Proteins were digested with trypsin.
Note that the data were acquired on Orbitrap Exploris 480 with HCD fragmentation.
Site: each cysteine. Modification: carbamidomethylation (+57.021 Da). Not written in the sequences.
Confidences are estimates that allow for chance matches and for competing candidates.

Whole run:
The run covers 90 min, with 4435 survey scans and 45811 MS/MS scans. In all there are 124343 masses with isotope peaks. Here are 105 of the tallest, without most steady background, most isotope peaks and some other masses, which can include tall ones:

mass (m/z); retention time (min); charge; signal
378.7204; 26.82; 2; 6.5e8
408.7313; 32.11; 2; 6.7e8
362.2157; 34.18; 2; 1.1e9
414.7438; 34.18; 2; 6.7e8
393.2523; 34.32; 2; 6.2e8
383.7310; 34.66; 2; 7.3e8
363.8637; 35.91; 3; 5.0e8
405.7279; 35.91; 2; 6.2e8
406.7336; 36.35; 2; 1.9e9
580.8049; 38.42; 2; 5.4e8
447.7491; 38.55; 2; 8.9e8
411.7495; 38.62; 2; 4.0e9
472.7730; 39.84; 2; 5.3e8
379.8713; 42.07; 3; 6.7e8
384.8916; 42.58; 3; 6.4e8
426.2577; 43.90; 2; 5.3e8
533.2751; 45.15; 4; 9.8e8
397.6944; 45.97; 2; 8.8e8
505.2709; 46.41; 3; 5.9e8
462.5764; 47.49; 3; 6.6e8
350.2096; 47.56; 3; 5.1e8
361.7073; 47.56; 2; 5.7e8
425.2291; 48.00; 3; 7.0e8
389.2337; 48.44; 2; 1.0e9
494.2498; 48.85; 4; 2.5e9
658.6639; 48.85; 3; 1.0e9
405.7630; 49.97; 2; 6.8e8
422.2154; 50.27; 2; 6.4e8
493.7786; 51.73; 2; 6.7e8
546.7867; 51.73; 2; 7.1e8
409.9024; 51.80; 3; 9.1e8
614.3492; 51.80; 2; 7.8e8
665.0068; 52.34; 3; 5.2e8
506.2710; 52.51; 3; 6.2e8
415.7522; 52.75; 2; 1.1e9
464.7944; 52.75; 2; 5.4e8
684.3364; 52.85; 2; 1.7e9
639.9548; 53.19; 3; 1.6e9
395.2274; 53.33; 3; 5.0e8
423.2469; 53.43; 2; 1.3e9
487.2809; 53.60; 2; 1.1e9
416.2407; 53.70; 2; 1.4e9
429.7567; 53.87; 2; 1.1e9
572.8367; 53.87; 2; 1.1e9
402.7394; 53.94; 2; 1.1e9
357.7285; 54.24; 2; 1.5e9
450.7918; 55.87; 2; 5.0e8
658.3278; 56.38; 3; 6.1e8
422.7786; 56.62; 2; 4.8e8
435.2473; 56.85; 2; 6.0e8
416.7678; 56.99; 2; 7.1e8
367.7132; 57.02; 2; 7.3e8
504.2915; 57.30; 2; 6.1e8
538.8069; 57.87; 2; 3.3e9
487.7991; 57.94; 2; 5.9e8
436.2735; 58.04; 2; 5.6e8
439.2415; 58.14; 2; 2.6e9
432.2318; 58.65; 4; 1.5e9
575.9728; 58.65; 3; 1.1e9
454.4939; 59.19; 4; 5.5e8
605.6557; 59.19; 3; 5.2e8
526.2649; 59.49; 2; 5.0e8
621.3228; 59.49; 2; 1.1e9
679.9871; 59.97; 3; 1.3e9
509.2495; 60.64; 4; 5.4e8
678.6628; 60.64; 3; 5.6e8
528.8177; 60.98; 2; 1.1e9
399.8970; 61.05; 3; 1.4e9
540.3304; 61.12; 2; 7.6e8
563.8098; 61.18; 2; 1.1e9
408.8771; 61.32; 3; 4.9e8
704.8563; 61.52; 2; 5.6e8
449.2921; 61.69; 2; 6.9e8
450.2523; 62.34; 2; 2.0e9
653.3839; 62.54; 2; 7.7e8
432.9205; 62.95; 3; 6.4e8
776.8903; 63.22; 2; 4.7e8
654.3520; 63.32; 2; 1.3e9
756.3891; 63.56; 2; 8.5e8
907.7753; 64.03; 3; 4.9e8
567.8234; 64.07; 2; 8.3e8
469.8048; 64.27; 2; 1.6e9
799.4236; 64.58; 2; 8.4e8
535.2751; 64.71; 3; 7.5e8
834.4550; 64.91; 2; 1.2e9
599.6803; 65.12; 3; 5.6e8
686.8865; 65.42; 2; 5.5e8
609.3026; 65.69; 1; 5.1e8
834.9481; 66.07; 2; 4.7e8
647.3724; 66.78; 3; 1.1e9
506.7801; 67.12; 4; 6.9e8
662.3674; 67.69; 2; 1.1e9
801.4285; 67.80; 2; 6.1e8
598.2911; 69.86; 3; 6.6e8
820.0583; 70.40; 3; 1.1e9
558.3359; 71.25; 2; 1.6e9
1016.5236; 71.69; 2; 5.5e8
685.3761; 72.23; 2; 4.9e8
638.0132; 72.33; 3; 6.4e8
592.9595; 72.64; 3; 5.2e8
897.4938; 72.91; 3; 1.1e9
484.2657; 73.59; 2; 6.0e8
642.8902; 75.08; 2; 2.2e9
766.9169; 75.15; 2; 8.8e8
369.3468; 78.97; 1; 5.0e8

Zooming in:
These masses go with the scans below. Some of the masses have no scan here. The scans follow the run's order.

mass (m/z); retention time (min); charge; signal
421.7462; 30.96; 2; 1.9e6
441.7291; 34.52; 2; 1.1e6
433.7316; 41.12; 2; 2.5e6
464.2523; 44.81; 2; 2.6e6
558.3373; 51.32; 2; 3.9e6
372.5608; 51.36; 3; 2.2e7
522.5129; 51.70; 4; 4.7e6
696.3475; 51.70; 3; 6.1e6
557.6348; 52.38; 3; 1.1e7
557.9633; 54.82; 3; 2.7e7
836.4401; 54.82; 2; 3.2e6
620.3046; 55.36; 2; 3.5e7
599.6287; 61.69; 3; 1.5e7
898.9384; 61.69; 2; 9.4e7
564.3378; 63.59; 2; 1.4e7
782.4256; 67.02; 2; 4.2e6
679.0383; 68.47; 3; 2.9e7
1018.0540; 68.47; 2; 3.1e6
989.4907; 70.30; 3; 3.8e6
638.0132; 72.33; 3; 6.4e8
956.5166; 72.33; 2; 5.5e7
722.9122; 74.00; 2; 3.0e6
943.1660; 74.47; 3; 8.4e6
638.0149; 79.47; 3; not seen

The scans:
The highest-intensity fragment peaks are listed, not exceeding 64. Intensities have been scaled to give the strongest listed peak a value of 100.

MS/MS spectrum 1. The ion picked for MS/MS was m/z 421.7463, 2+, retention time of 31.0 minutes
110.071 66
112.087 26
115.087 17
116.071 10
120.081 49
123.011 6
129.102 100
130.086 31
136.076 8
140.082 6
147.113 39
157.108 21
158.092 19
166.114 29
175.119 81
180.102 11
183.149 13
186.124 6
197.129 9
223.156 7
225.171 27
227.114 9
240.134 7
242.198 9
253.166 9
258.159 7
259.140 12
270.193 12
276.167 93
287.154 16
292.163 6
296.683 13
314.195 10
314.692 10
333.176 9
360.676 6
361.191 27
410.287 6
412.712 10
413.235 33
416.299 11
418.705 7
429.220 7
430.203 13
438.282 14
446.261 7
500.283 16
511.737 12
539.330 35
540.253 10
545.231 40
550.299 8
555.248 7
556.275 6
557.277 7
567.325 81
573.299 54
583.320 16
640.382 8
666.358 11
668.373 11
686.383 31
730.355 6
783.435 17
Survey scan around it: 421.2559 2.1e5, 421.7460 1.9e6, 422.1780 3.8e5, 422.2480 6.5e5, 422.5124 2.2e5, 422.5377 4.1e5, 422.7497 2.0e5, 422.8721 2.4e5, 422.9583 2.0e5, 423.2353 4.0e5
Peak identities: 175.119 is y1 | 276.167 is y2 | 573.299 is y5 | 287.154 is y5^2+ | 686.383 is y6 | 270.193 is b2 | 438.282 is b4 | 567.325 is b5 | 668.373 is b6 | 157.108 is y1-H2O | 158.092 is y1-NH3 | 258.159 is y2-H2O | 259.140 is y2-NH3 | 556.275 is y5-NH3 | 253.166 is b2-NH3 | 550.299 is b5-NH3 | 242.198 is a2 | 410.287 is a4 | 539.330 is a5 | 640.382 is a6 | 413.235 is precursor-NH3^2+ | 112.087 is imm R-NH3
Peptide call: RLPAETR (0.99)

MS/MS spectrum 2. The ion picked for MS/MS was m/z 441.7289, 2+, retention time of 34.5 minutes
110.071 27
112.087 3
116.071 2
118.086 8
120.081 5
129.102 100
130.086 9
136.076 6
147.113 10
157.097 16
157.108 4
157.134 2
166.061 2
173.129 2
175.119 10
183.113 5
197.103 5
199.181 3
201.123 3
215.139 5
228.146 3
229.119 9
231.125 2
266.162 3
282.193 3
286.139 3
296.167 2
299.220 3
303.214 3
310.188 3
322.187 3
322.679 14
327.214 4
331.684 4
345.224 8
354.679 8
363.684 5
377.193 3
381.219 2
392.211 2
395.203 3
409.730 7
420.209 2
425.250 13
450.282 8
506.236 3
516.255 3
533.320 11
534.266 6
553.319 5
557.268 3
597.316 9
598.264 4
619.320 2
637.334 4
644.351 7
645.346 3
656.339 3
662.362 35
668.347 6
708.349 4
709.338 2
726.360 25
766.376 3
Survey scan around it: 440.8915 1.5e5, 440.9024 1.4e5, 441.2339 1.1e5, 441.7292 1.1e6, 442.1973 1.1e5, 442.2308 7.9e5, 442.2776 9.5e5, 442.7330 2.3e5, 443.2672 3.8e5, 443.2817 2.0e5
Peak identities: 147.113 is y1 | 303.214 is y2 | 450.282 is y3 | 597.316 is y4 | 726.360 is y5 | 363.684 is y5^2+ | 157.097 is b2 | 286.139 is b3 | 130.086 is y1-NH3 | 533.320 is y4-CH4SO | 662.362 is y5-CH4SO | 708.349 is y5-H2O | 709.338 is y5-NH3 | 331.684 is y5-CH4SO^2+ | 354.679 is y5-H2O^2+ | 129.102 is a2 | 409.730 is precursor-CH4SO^2+ | 201.123 is int VE-CO | 229.119 is int VE | 112.087 is imm R-NH3 | 120.081 is imm F
Peptide call: GVEM(+15.99)FRK (0.99)

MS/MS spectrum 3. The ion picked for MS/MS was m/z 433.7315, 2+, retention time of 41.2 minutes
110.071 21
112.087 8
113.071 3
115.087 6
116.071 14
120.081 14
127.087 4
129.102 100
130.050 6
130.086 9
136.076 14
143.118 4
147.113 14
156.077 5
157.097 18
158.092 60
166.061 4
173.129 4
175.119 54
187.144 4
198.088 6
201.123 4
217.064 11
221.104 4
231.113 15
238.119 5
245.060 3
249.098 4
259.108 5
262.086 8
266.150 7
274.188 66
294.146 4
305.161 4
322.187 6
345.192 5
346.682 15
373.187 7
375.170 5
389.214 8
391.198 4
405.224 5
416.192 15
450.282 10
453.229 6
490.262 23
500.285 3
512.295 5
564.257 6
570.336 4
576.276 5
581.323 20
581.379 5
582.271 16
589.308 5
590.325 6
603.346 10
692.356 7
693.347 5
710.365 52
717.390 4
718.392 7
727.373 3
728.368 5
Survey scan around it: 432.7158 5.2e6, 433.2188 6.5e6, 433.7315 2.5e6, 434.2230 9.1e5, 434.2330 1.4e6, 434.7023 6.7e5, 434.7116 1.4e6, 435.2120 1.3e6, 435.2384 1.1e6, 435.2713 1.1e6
Against scan 2, this peptide measures about 15.99 Da lighter. Shared peaks include scan 2's b2, y1 and y3. Moved by the same mass: scan 2's y4 to 581.323, y5 to 710.365.
Peak identities: 147.113 is y1 | 450.282 is y3 | 581.323 is y4 | 710.365 is y5 | 405.224 is y6^2+ | 157.097 is b2 | 130.086 is y1-NH3 | 692.356 is y5-H2O | 346.682 is y5-H2O^2+ | 129.102 is a2 | 564.257 is int EMFR | 112.087 is imm R-NH3 | 120.081 is imm F
Peptide call: GVEMFRK (0.99)

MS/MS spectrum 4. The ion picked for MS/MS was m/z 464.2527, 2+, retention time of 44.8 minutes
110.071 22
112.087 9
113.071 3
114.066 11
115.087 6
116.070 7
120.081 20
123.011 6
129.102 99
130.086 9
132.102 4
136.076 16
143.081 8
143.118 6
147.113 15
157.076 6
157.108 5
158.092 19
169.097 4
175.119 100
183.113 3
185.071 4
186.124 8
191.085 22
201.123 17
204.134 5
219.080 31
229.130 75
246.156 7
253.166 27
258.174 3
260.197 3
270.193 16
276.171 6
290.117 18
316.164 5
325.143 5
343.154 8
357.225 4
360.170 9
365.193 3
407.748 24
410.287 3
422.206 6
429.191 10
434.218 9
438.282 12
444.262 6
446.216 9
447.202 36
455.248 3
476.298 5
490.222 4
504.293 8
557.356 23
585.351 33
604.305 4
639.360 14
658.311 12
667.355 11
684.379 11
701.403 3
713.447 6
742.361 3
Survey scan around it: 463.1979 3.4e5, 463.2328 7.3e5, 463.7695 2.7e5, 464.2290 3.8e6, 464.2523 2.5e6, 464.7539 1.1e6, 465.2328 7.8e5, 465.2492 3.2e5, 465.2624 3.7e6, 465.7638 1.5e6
Peak identities: -
Peptide call: no peptide assigned

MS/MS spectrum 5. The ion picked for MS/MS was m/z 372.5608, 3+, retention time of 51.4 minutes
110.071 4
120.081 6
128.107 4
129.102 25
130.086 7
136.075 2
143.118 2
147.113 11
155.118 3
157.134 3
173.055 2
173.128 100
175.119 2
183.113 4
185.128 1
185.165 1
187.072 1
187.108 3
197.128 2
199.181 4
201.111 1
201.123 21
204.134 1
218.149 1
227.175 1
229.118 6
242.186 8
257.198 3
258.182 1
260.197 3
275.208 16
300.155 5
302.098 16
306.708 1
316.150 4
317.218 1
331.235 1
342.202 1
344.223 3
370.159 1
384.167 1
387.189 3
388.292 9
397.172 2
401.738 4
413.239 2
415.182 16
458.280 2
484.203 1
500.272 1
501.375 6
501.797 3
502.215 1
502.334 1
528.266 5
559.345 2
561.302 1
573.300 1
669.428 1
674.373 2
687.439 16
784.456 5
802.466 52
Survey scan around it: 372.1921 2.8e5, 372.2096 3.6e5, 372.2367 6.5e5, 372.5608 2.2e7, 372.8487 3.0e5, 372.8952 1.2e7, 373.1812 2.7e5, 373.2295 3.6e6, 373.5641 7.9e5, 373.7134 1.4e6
Peak identities: 147.113 is y1 | 275.208 is y2 | 388.292 is y3 | 501.375 is y4 | 687.439 is y6 | 344.223 is y6^2+ | 802.466 is y7 | 401.738 is y7^2+ | 458.280 is y8^2+ | 501.797 is y9^2+ | 201.123 is b2 | 129.102 is y1-H2O | 130.086 is y1-NH3 | 257.198 is y2-H2O | 258.182 is y2-NH3 | 306.708 is y5-H2O^2+ | 669.428 is y6-H2O | 784.456 is y7-H2O | 183.113 is b2-H2O | 173.128 is a2 | 173.055 is int DG | 187.072 is int GE | 199.181 is int II-CO | 227.175 is int II | 229.118 is int ID | 242.186 is int IK | 300.155 is int GEI | 302.098 is int DGE | 316.150 is int SID | 413.239 is int GEII | 415.182 is int IDGE
Peptide call: ISIDGEIIKK (0.99)

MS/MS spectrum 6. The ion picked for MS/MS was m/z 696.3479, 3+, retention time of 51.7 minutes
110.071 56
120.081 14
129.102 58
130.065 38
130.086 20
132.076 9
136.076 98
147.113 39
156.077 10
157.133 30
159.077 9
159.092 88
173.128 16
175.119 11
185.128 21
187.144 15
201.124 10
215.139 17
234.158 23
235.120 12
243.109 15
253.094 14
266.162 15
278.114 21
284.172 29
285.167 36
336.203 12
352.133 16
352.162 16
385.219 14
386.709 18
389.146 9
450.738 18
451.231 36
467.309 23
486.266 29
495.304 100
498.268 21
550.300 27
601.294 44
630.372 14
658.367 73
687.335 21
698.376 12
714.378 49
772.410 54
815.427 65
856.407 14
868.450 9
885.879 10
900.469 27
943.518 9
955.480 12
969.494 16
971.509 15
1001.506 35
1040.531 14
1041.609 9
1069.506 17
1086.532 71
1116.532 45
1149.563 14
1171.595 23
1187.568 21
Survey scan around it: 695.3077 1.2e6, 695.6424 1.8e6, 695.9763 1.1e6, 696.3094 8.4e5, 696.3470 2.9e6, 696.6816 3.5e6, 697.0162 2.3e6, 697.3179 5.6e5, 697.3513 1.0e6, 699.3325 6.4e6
Peak identities: 147.113 is y1 | 284.172 is y2 | 385.219 is y3 | 486.266 is y4 | 601.294 is y5 | 714.378 is y6 | 815.427 is y7 | 1001.506 is y8 | 1116.532 is y9 | 1187.568 is y10 | 285.167 is b2 | 495.304 is b4 | 658.367 is b5 | 772.410 is b6 | 386.709 is b6^2+ | 900.469 is b7 | 450.738 is b7^2+ | 971.509 is b8 | 1086.532 is b9 | 687.335 is b11^2+ | 129.102 is y1-H2O | 130.086 is y1-NH3 | 266.162 is y2-H2O | 1069.506 is b9-NH3 | 467.309 is a4 | 630.372 is a5 | 187.144 is int TI-CO | 215.139 is int TI | 243.109 is int NQ | 278.114 is int YN | 110.071 is imm H | 136.076 is imm Y | 159.092 is imm W
Peptide call: RQPIYNQADWTIDTTHK (0.99)

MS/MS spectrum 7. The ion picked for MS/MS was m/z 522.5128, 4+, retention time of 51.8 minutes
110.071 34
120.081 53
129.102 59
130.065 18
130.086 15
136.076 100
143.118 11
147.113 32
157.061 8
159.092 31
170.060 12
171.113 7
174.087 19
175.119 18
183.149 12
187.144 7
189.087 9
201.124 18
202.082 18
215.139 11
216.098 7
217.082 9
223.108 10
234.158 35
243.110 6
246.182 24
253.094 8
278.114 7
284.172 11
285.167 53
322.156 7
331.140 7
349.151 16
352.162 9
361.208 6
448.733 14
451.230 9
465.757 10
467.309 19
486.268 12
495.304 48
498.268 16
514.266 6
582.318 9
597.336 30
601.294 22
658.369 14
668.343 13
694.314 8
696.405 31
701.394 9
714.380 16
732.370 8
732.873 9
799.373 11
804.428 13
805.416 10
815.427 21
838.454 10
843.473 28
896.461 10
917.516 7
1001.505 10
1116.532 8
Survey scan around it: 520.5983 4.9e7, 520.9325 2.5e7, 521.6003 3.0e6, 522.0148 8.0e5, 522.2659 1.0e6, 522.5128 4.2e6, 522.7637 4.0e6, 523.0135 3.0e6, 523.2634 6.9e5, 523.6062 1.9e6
The same neutral mass as scan 6, in a different charge state and at about the same time. Recurring here: that scan's y1, y2, y4, y5, y6, y7, y8 and y9.
Peak identities: 147.113 is y1 | 284.172 is y2 | 486.268 is y4 | 601.294 is y5 | 714.380 is y6 | 815.427 is y7 | 1001.505 is y8 | 1116.532 is y9 | 285.167 is b2 | 495.304 is b4 | 658.369 is b5 | 129.102 is y1-H2O | 130.086 is y1-NH3 | 467.309 is a4 | 110.071 is imm H | 136.076 is imm Y | 159.092 is imm W
Peptide call: RQPIYNQADWTIDTTHK (0.99)

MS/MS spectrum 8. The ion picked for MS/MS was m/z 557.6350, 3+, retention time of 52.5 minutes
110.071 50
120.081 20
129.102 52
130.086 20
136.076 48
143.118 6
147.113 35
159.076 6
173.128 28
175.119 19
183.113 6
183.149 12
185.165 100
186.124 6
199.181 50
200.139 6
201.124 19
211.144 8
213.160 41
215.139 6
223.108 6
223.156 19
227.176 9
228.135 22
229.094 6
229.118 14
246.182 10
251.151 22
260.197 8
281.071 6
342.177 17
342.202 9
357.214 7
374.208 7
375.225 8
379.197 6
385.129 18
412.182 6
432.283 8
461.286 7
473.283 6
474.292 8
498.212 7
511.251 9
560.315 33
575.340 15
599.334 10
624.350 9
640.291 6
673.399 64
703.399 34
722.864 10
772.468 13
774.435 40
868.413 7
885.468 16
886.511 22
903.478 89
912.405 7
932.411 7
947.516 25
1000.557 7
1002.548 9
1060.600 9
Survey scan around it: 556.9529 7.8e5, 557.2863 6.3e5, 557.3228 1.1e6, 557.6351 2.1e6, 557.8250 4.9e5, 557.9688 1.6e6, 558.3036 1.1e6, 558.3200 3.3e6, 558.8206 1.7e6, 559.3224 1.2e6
Peak identities: 147.113 is y1 | 260.197 is y2 | 432.283 is y4 | 947.516 is y10 | 1060.600 is y11 | 599.334 is y12^2+ | 722.864 is y14^2+ | 227.176 is b2 | 129.102 is y1-H2O | 130.086 is y1-NH3 | 511.251 is b10-H2O^2+ | 199.181 is a2 | 229.094 is int GNG | 342.177 is int LGNG | 385.129 is int SCH | 498.212 is int ISCH | 110.071 is imm H
Peptide call: LISCHLGNGSSITAIK (0.90)
Probably mixed in: LVEAGATVEVK (2+), giving 213.160 is b2 | 246.182 is y2 | 342.202 is b3 | 375.225 is y3 | 474.292 is y4 | 575.340 is y5 | 703.399 is y7 | 774.435 is y8 | 903.478 is y9 | 1002.548 is y10

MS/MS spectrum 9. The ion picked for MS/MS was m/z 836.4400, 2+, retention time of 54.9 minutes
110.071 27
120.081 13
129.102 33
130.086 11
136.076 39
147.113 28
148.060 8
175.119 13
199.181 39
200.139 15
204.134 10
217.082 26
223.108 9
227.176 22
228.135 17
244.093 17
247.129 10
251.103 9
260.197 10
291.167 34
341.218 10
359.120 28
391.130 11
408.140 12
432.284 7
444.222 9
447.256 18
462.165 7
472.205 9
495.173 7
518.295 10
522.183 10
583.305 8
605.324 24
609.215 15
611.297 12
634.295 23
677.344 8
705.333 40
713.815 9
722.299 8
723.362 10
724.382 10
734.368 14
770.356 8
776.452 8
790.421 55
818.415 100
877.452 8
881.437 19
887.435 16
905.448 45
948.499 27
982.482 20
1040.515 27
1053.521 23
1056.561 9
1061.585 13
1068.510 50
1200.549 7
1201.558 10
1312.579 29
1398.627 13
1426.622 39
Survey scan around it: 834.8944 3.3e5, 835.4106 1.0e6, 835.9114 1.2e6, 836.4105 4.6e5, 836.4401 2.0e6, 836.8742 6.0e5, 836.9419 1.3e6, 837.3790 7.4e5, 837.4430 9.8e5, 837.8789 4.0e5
Compared with scan 8, this peptide measures about 0.98 Da heavier. Shared peaks include that scan's b2, y1, y2 and y4. Shifted by that mass, divided by the ion's charge: scan 8's y10 to 948.499, y11 to 1061.585, y14^2+ to 723.362.
Peak identities: 147.113 is y1 | 260.197 is y2 | 432.284 is y4 | 776.452 is y8 | 948.499 is y10 | 1061.585 is y11 | 723.362 is y14^2+ | 227.176 is b2 | 611.297 is b5 | 724.382 is b6 | 129.102 is y1-H2O | 130.086 is y1-NH3 | 199.181 is a2 | 583.305 is a5 | 110.071 is imm H
Peptide call: LISCHLGN(+0.98)GSSITAIK (0.85)

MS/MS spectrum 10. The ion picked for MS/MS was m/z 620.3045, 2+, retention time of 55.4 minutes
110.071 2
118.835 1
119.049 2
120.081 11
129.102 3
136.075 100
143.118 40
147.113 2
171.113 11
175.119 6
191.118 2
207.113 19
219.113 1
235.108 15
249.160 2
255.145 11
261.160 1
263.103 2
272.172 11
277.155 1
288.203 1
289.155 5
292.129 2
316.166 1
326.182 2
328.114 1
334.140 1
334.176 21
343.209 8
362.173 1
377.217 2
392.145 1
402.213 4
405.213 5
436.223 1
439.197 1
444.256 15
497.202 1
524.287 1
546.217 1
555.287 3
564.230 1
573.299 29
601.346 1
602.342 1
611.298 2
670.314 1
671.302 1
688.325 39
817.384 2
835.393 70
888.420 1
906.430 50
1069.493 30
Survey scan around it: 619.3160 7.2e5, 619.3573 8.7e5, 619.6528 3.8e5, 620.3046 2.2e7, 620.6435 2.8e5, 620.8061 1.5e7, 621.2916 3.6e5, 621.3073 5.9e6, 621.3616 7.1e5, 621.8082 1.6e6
Peak identities: 175.119 is y1 | 272.172 is y2 | 343.209 is y3 | 444.256 is y4 | 573.299 is y5 | 688.325 is y6 | 835.393 is y7 | 906.430 is y8 | 1069.493 is y9 | 171.113 is b2 | 334.176 is b3 | 405.213 is b4 | 255.145 is y2-NH3 | 326.182 is y3-NH3 | 555.287 is y5-H2O | 670.314 is y6-H2O | 671.302 is y6-NH3 | 817.384 is y7-H2O | 888.420 is y8-H2O | 316.166 is b3-H2O | 143.118 is a2 | 377.217 is a4 | 611.298 is precursor-H2O^2+ | 191.118 is int AF-CO | 207.113 is int YA-CO | 219.113 is int AF | 235.108 is int YA | 249.160 is int IY-CO | 263.103 is int FD | 277.155 is int IY | 334.140 is int AFD | 392.145 is int FDE | 497.202 is int YAFD | 120.081 is imm F | 136.075 is imm Y
Peptide call: GIYAFDETAPR (0.99)

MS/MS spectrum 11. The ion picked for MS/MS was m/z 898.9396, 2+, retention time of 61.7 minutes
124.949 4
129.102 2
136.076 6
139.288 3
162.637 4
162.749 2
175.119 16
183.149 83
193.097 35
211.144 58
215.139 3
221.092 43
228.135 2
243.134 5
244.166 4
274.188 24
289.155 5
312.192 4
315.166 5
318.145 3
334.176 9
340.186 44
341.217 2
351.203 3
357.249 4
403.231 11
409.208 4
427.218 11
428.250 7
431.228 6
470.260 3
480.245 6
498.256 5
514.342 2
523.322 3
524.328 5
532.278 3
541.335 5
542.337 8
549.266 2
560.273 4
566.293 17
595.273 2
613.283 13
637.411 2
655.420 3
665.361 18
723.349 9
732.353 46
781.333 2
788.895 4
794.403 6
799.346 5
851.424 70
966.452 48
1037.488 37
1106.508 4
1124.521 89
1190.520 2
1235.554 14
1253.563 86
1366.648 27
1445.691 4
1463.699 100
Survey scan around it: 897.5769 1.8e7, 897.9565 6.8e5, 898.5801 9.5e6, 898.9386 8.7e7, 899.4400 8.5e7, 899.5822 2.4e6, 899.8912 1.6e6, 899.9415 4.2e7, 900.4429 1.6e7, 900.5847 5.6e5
Peak identities: 175.119 is y1 | 274.188 is y2 | 403.231 is y3 | 566.293 is y4 | 665.361 is y5 | 794.403 is y6 | 851.424 is y7 | 966.452 is y8 | 1037.488 is y9 | 1124.521 is y10 | 1253.563 is y11 | 1366.648 is y12 | 1463.699 is y13 | 732.353 is y13^2+ | 788.895 is y14^2+ | 221.092 is b2 | 334.176 is b3 | 431.228 is b4 | 549.266 is y4-NH3 | 1106.508 is y10-H2O | 1235.554 is y11-H2O | 1445.691 is y13-H2O | 723.349 is y13-H2O^2+ | 193.097 is a2 | 183.149 is int IP-CO | 211.144 is int IP | 215.139 is int LE-CO | 243.134 is int LE | 340.186 is int PLE | 427.218 is int PLES | 498.256 is int PLESA | 613.283 is int PLESAD | 136.076 is imm Y
Peptide call: GYIPLESADGEVYEVR (0.99)

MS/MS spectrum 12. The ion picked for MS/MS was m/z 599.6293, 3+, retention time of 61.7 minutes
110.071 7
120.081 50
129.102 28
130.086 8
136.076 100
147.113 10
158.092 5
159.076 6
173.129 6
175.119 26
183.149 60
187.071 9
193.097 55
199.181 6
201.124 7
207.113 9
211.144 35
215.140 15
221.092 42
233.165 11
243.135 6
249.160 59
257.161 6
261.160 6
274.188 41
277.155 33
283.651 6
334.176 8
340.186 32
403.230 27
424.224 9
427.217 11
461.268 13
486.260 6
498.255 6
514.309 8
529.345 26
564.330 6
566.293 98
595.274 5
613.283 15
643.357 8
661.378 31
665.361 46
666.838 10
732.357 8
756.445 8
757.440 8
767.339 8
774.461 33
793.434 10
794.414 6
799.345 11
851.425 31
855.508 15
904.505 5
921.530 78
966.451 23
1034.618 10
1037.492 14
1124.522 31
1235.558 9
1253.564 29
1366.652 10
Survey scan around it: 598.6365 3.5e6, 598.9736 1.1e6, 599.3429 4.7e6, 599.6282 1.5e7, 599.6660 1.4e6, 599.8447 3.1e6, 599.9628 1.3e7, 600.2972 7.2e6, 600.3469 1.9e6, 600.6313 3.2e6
The same neutral mass as scan 11, at another charge and at about the same time. Shared peaks include scan 11's y5, y7, y8, y9, y10, y11, y12 and y13^2+.
Peak identities: 175.119 is y1 | 274.188 is y2 | 403.230 is y3 | 566.293 is y4 | 283.651 is y4^2+ | 665.361 is y5 | 851.425 is y7 | 966.451 is y8 | 1037.492 is y9 | 1124.522 is y10 | 1253.564 is y11 | 1366.652 is y12 | 732.357 is y13^2+ | 221.092 is b2 | 334.176 is b3 | 158.092 is y1-NH3 | 257.161 is y2-NH3 | 1235.558 is y11-H2O | 193.097 is a2 | 159.076 is int SA | 183.149 is int IP-CO | 187.071 is int AD | 211.144 is int IP | 215.140 is int LE-CO | 243.135 is int LE | 249.160 is int YI-CO | 277.155 is int YI | 340.186 is int PLE | 427.217 is int PLES | 498.255 is int PLESA | 613.283 is int PLESAD | 136.076 is imm Y
Peptide call: GYIPLESADGEVYEVR (0.99)

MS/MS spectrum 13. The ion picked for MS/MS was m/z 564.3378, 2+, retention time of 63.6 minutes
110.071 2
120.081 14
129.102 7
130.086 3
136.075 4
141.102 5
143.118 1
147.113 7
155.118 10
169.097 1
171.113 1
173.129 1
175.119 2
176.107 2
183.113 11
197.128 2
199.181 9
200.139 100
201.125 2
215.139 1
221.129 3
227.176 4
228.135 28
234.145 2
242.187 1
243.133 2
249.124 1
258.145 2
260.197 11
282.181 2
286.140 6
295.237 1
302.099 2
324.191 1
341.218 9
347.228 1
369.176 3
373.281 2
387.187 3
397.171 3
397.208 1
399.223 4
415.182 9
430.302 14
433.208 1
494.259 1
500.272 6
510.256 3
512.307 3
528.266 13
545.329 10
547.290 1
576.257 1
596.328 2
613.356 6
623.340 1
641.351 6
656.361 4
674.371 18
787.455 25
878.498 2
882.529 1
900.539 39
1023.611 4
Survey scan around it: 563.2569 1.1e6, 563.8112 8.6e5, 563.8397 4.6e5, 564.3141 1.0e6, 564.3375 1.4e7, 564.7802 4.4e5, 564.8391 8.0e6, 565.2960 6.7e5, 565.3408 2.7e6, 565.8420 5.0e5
Peak identities: -
Peptide call: no peptide assigned

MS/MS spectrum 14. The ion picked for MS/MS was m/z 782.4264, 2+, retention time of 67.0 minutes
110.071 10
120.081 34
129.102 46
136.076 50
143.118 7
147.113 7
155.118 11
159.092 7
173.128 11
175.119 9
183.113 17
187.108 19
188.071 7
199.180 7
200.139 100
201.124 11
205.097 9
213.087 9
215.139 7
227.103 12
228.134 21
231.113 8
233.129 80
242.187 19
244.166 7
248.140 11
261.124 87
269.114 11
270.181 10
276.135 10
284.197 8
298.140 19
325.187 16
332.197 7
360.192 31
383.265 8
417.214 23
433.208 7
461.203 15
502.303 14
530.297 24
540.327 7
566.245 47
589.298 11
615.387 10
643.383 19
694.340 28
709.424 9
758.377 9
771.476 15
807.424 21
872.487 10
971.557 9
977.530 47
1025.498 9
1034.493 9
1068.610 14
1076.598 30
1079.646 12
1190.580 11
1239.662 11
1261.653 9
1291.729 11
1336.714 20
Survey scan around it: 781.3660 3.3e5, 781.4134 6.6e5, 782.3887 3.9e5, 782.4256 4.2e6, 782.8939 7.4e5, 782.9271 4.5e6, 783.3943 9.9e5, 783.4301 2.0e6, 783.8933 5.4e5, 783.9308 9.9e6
Peak identities: 269.114 is y2 | 566.245 is y5 | 694.340 is y6 | 807.424 is y7 | 977.530 is y9 | 1076.598 is y10 | 1239.662 is y11 | 1336.714 is y12 | 228.134 is b2 | 325.187 is b3 | 200.139 is a2 | 270.181 is int VGI | 284.197 is int GIL | 298.140 is int PEA | 360.192 is int PYV | 383.265 is int VGIL | 417.214 is int PYVG | 461.203 is int PEAY | 530.297 is int PYVGI | 643.383 is int PYVGIL | 136.076 is imm Y
Peptide call: NLPYVGILKPEAYS (0.99)

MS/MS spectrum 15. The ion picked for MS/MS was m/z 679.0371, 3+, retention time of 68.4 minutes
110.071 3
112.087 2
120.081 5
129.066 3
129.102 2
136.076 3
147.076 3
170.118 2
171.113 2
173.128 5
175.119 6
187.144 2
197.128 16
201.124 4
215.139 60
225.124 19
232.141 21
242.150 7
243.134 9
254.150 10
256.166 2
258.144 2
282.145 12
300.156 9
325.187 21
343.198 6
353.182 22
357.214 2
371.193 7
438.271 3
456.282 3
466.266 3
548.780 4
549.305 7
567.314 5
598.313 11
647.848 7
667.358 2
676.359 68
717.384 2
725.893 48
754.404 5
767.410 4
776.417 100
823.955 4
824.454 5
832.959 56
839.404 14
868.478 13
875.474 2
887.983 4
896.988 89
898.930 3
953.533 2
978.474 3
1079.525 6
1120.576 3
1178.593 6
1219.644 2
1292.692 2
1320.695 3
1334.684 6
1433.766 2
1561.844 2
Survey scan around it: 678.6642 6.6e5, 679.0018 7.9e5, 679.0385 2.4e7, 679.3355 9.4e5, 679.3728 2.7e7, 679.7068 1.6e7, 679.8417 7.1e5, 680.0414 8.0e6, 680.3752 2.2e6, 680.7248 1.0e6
Peak identities: 175.119 is y1 | 232.141 is y2 | 839.404 is y7 | 548.780 is y9^2+ | 598.313 is y10^2+ | 647.848 is y11^2+ | 676.359 is y12^2+ | 725.893 is y13^2+ | 776.417 is y14^2+ | 832.959 is y15^2+ | 868.478 is y16^2+ | 896.988 is y17^2+ | 953.533 is y18^2+ | 243.134 is b2 | 300.156 is b3 | 371.193 is b4 | 978.474 is y8-NH3 | 1079.525 is y9-NH3 | 1178.593 is y10-NH3 | 1334.684 is y12-NH3 | 667.358 is y12-H2O^2+ | 717.384 is y13-NH3^2+ | 767.410 is y14-H2O^2+ | 823.955 is y15-H2O^2+ | 887.983 is y17-H2O^2+ | 225.124 is b2-H2O | 282.145 is b3-H2O | 353.182 is b4-H2O | 466.266 is b5-H2O | 567.314 is b6-H2O | 215.139 is a2 | 343.198 is a4 | 129.066 is int GA | 171.113 is int IG | 173.128 is int TV-CO | 201.124 is int TV | 242.150 is int IGA | 256.166 is int VGV | 258.144 is int TVG | 357.214 is int TVGV | 112.087 is imm R-NH3 | 120.081 is imm F | 824.454 is y15-H2O^2+ isotope
Peptide call: EIGALTVGVVTRPFSFEGR (0.50); alternatively ELGALTVGVVTRPFSFEGR (0.50)

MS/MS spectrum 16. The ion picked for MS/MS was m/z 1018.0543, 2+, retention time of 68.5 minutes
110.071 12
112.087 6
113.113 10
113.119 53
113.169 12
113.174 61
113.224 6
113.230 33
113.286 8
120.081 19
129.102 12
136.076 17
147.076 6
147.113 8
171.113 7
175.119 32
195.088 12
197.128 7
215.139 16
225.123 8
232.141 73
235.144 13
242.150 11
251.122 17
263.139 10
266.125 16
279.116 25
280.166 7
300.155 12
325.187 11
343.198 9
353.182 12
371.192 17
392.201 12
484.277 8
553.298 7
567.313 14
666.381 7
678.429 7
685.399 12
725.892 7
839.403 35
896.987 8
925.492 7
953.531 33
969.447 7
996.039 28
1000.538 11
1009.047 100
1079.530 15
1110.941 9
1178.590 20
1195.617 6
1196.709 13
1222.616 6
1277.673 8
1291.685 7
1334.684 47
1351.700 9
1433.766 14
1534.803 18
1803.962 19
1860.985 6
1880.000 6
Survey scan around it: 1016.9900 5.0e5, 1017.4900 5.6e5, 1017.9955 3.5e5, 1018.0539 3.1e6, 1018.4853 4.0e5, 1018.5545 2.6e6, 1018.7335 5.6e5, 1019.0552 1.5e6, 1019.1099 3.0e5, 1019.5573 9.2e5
Peak identities: 175.119 is y1 | 232.141 is y2 | 839.403 is y7 | 1195.617 is y10 | 1351.700 is y12 | 725.892 is y13^2+ | 896.987 is y17^2+ | 953.531 is y18^2+ | 300.155 is b3 | 371.192 is b4 | 484.277 is b5 | 1196.709 is b12 | 1803.962 is b17 | 1860.985 is b18 | 1079.530 is y9-NH3 | 1178.590 is y10-NH3 | 1277.673 is y11-NH3 | 1334.684 is y12-NH3 | 1433.766 is y13-NH3 | 1534.803 is y14-NH3 | 225.123 is b2-H2O | 353.182 is b4-H2O | 567.313 is b6-H2O | 666.381 is b7-H2O | 215.139 is a2 | 343.198 is a4 | 1009.047 is precursor-H2O^2+ | 171.113 is int IG | 242.150 is int IGA | 112.087 is imm R-NH3 | 120.081 is imm F
Peptide call: EIGALTVGVVTRPFSFEGR (0.50); alternatively ELGALTVGVVTRPFSFEGR (0.50)

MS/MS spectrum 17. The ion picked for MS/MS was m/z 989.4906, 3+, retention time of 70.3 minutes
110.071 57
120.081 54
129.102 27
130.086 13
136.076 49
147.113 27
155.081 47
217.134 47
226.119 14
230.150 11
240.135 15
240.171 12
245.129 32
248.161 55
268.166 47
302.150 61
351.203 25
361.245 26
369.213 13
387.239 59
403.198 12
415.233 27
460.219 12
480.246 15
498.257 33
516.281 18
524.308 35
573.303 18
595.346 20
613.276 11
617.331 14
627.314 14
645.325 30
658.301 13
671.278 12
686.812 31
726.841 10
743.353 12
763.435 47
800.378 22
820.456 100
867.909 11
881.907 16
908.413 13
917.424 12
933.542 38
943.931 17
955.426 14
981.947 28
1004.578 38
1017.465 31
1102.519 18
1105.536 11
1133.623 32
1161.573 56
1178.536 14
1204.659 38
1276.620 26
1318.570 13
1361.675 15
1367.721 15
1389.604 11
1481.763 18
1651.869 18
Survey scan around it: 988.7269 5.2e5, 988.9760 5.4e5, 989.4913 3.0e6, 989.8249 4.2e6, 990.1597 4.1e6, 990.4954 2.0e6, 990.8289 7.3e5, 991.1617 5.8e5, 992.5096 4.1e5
Peak identities: 147.113 is y1 | 248.161 is y2 | 361.245 is y3 | 524.308 is y4 | 595.346 is y5 | 763.435 is y7 | 820.456 is y8 | 933.542 is y9 | 1004.578 is y10 | 1133.623 is y11 | 1204.659 is y12 | 1367.721 is y13 | 1481.763 is y14 | 1651.869 is y16 | 1161.573 is y22^2+ | 1276.620 is y24^2+ | 1361.675 is y26^2+ | 245.129 is b2 | 302.150 is b3 | 415.233 is b4 | 516.281 is b5 | 645.325 is b6 | 1178.536 is b11 | 658.301 is b12^2+ | 686.812 is b13^2+ | 743.353 is b14^2+ | 800.378 is b15^2+ | 881.907 is b16^2+ | 917.424 is b17^2+ | 981.947 is b18^2+ | 1017.465 is b19^2+ | 1102.519 is b21^2+ | 129.102 is y1-H2O | 130.086 is y1-NH3 | 230.150 is y2-H2O | 627.314 is b6-H2O | 908.413 is b17-H2O^2+ | 217.134 is a2 | 387.239 is a4 | 617.331 is a6 | 155.081 is int PG | 226.119 is int GPA | 240.135 is int PAA | 268.166 is int PGL | 369.213 is int PGLT | 403.198 is int PAAY | 498.257 is int PGLTE | 671.278 is int PDASYH | 110.071 is imm H | 120.081 is imm F | 136.076 is imm Y
Peptide call: FPGLTEPDASYHGLNYAEALGPAAYITK (0.95)

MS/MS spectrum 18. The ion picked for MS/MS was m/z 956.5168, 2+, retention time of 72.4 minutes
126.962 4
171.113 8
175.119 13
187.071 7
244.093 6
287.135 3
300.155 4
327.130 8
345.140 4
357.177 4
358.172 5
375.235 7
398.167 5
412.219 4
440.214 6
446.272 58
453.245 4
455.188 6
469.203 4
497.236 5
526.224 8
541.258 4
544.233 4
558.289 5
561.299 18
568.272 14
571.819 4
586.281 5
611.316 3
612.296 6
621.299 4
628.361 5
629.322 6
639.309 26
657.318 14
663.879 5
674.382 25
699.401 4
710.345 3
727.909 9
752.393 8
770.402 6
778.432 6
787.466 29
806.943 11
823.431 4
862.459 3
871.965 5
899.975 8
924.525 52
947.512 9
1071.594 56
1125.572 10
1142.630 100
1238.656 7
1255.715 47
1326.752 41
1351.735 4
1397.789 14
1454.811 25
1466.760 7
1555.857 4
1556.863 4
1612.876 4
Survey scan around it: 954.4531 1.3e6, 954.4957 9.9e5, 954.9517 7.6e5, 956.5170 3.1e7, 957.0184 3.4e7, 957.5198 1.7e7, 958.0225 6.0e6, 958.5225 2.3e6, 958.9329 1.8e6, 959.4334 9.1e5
Peak identities: 175.119 is y1 | 375.235 is y3 | 446.272 is y4 | 561.299 is y5 | 674.382 is y6 | 787.466 is y7 | 924.525 is y8 | 1071.594 is y9 | 1142.630 is y10 | 571.819 is y10^2+ | 1255.715 is y11 | 628.361 is y11^2+ | 1326.752 is y12 | 663.879 is y12^2+ | 1397.789 is y13 | 699.401 is y13^2+ | 1454.811 is y14 | 727.909 is y14^2+ | 1555.857 is y15 | 778.432 is y15^2+ | 1612.876 is y16 | 806.943 is y16^2+ | 899.975 is y18^2+ | 171.113 is b2 | 300.155 is b3 | 357.177 is b4 | 586.281 is b7 | 657.318 is b8 | 770.402 is b9 | 1125.572 is b12 | 1238.656 is b13 | 1351.735 is b14 | 1466.760 is b15 | 862.459 is y17-H2O^2+ | 440.214 is b5-H2O | 497.236 is b6-H2O | 568.272 is b7-H2O | 639.309 is b8-H2O | 752.393 is b9-H2O | 823.431 is b10-H2O | 558.289 is a7 | 629.322 is a8 | 947.512 is precursor-H2O^2+ | 187.071 is int GE | 244.093 is int GEG | 287.135 is int GTGA | 345.140 is int GEGT | 1556.863 is y15 isotope
Peptide call: LGEGTGAAIAFHLLDASIR (0.99)

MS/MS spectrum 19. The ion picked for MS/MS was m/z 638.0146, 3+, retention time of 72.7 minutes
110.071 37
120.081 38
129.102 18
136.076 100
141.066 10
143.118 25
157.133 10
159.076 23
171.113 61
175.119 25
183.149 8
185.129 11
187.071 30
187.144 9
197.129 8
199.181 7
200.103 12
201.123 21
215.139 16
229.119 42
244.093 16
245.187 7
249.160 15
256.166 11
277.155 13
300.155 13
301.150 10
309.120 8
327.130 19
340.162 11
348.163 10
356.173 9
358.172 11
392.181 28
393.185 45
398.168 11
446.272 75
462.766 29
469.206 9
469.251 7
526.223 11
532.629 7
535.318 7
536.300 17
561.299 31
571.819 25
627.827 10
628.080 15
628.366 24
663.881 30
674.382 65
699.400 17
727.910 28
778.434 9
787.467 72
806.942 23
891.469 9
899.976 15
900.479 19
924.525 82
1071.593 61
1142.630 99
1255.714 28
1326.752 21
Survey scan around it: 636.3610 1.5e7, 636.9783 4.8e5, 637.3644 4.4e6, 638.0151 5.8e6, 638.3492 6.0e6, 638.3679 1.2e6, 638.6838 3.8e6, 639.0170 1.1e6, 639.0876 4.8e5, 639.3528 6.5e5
The same neutral mass as scan 18, in a different charge state and at about the same time. The peaks in common include scan 18's y11^2+, y12, y12^2+, y13^2+, y14^2+, y15^2+, y16^2+ and y18^2+.
Peak identities: 175.119 is y1 | 446.272 is y4 | 561.299 is y5 | 674.382 is y6 | 787.467 is y7 | 924.525 is y8 | 462.766 is y8^2+ | 1071.593 is y9 | 536.300 is y9^2+ | 1142.630 is y10 | 571.819 is y10^2+ | 1255.714 is y11 | 628.366 is y11^2+ | 1326.752 is y12 | 663.881 is y12^2+ | 699.400 is y13^2+ | 727.910 is y14^2+ | 778.434 is y15^2+ | 806.942 is y16^2+ | 899.976 is y18^2+ | 171.113 is b2 | 300.155 is b3 | 891.469 is y18-NH3^2+ | 143.118 is a2 | 141.066 is int GT-H2O | 157.133 is int AI-CO | 159.076 is int GT | 185.129 is int AI | 187.071 is int GE | 200.103 is int GAA | 201.123 is int SI | 229.119 is int LD | 244.093 is int GEG | 256.166 is int AAI | 301.150 is int TGAA | 356.173 is int AFH | 110.071 is imm H | 120.081 is imm F | 900.479 is y18^2+ isotope
Peptide call: LGEGTGAAIAFHLLDASIR (0.99)

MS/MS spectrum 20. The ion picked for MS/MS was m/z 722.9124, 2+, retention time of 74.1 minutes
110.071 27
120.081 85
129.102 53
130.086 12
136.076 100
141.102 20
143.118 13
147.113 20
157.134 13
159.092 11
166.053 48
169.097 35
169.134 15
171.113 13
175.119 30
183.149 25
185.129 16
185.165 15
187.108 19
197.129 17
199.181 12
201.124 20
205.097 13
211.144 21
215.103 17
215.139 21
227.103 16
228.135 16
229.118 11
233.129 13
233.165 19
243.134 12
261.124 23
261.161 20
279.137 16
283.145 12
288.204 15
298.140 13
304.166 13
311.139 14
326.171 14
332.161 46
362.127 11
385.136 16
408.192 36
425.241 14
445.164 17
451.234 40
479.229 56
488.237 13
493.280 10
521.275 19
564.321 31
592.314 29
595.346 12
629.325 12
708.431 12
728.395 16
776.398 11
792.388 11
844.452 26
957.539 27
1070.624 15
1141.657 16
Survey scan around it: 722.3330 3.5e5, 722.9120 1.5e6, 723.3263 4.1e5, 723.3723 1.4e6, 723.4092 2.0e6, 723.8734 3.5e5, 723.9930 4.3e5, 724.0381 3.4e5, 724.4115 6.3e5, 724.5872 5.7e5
Peak identities: 175.119 is y1 | 288.204 is y2 | 957.539 is y8 | 1070.624 is y9 | 1141.657 is y10 | 205.097 is b2 | 304.166 is b3 | 844.452 is b8 | 120.081 is imm F
Peptide call: FGVALLNEALELR (0.99)

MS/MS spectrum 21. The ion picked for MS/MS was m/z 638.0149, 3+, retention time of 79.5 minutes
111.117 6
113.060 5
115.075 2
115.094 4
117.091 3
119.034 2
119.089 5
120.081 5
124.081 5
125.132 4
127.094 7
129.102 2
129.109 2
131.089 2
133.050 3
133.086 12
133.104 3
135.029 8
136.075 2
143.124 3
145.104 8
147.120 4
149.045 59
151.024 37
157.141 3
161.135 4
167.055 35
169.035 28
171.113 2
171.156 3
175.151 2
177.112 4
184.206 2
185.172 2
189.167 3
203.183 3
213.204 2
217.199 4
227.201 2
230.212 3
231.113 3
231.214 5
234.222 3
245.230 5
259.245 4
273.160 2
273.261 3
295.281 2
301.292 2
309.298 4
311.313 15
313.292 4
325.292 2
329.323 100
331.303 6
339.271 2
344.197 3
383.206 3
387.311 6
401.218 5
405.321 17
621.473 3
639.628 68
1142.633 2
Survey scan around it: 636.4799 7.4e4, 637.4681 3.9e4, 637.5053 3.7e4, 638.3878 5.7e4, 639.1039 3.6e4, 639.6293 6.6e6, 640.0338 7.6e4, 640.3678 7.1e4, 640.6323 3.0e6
Peak identities: 1142.633 is y10 | 171.113 is b2 | 120.081 is imm F
Peptide call: LGEGTGAAIAFHLLDASIR (0.60)

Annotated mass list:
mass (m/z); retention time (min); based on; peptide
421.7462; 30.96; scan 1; RLPAETR
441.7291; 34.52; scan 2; GVEM(+15.99)FRK
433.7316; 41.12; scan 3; GVEMFRK
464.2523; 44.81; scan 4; not assigned
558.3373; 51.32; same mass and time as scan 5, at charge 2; ISIDGEIIKK
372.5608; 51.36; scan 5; ISIDGEIIKK
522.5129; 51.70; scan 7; RQPIYNQADWTIDTTHK
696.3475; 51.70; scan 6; RQPIYNQADWTIDTTHK
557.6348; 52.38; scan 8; LISCHLGNGSSITAIK
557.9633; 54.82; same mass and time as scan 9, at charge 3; LISCHLGN(+0.98)GSSITAIK
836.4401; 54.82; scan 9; LISCHLGN(+0.98)GSSITAIK
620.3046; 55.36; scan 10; GIYAFDETAPR
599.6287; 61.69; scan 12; GYIPLESADGEVYEVR
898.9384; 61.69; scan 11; GYIPLESADGEVYEVR
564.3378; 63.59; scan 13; not assigned
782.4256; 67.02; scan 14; NLPYVGILKPEAYS
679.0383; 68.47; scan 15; EIGALTVGVVTRPFSFEGR (I or L uncertain)
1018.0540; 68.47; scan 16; EIGALTVGVVTRPFSFEGR (I or L uncertain)
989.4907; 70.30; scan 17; FPGLTEPDASYHGLNYAEALGPAAYITK
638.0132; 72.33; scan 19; LGEGTGAAIAFHLLDASIR
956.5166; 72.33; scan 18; LGEGTGAAIAFHLLDASIR
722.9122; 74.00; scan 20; FGVALLNEALELR
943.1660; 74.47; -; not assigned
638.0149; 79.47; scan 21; LGEGTGAAIAFHLLDASIR (uncertain)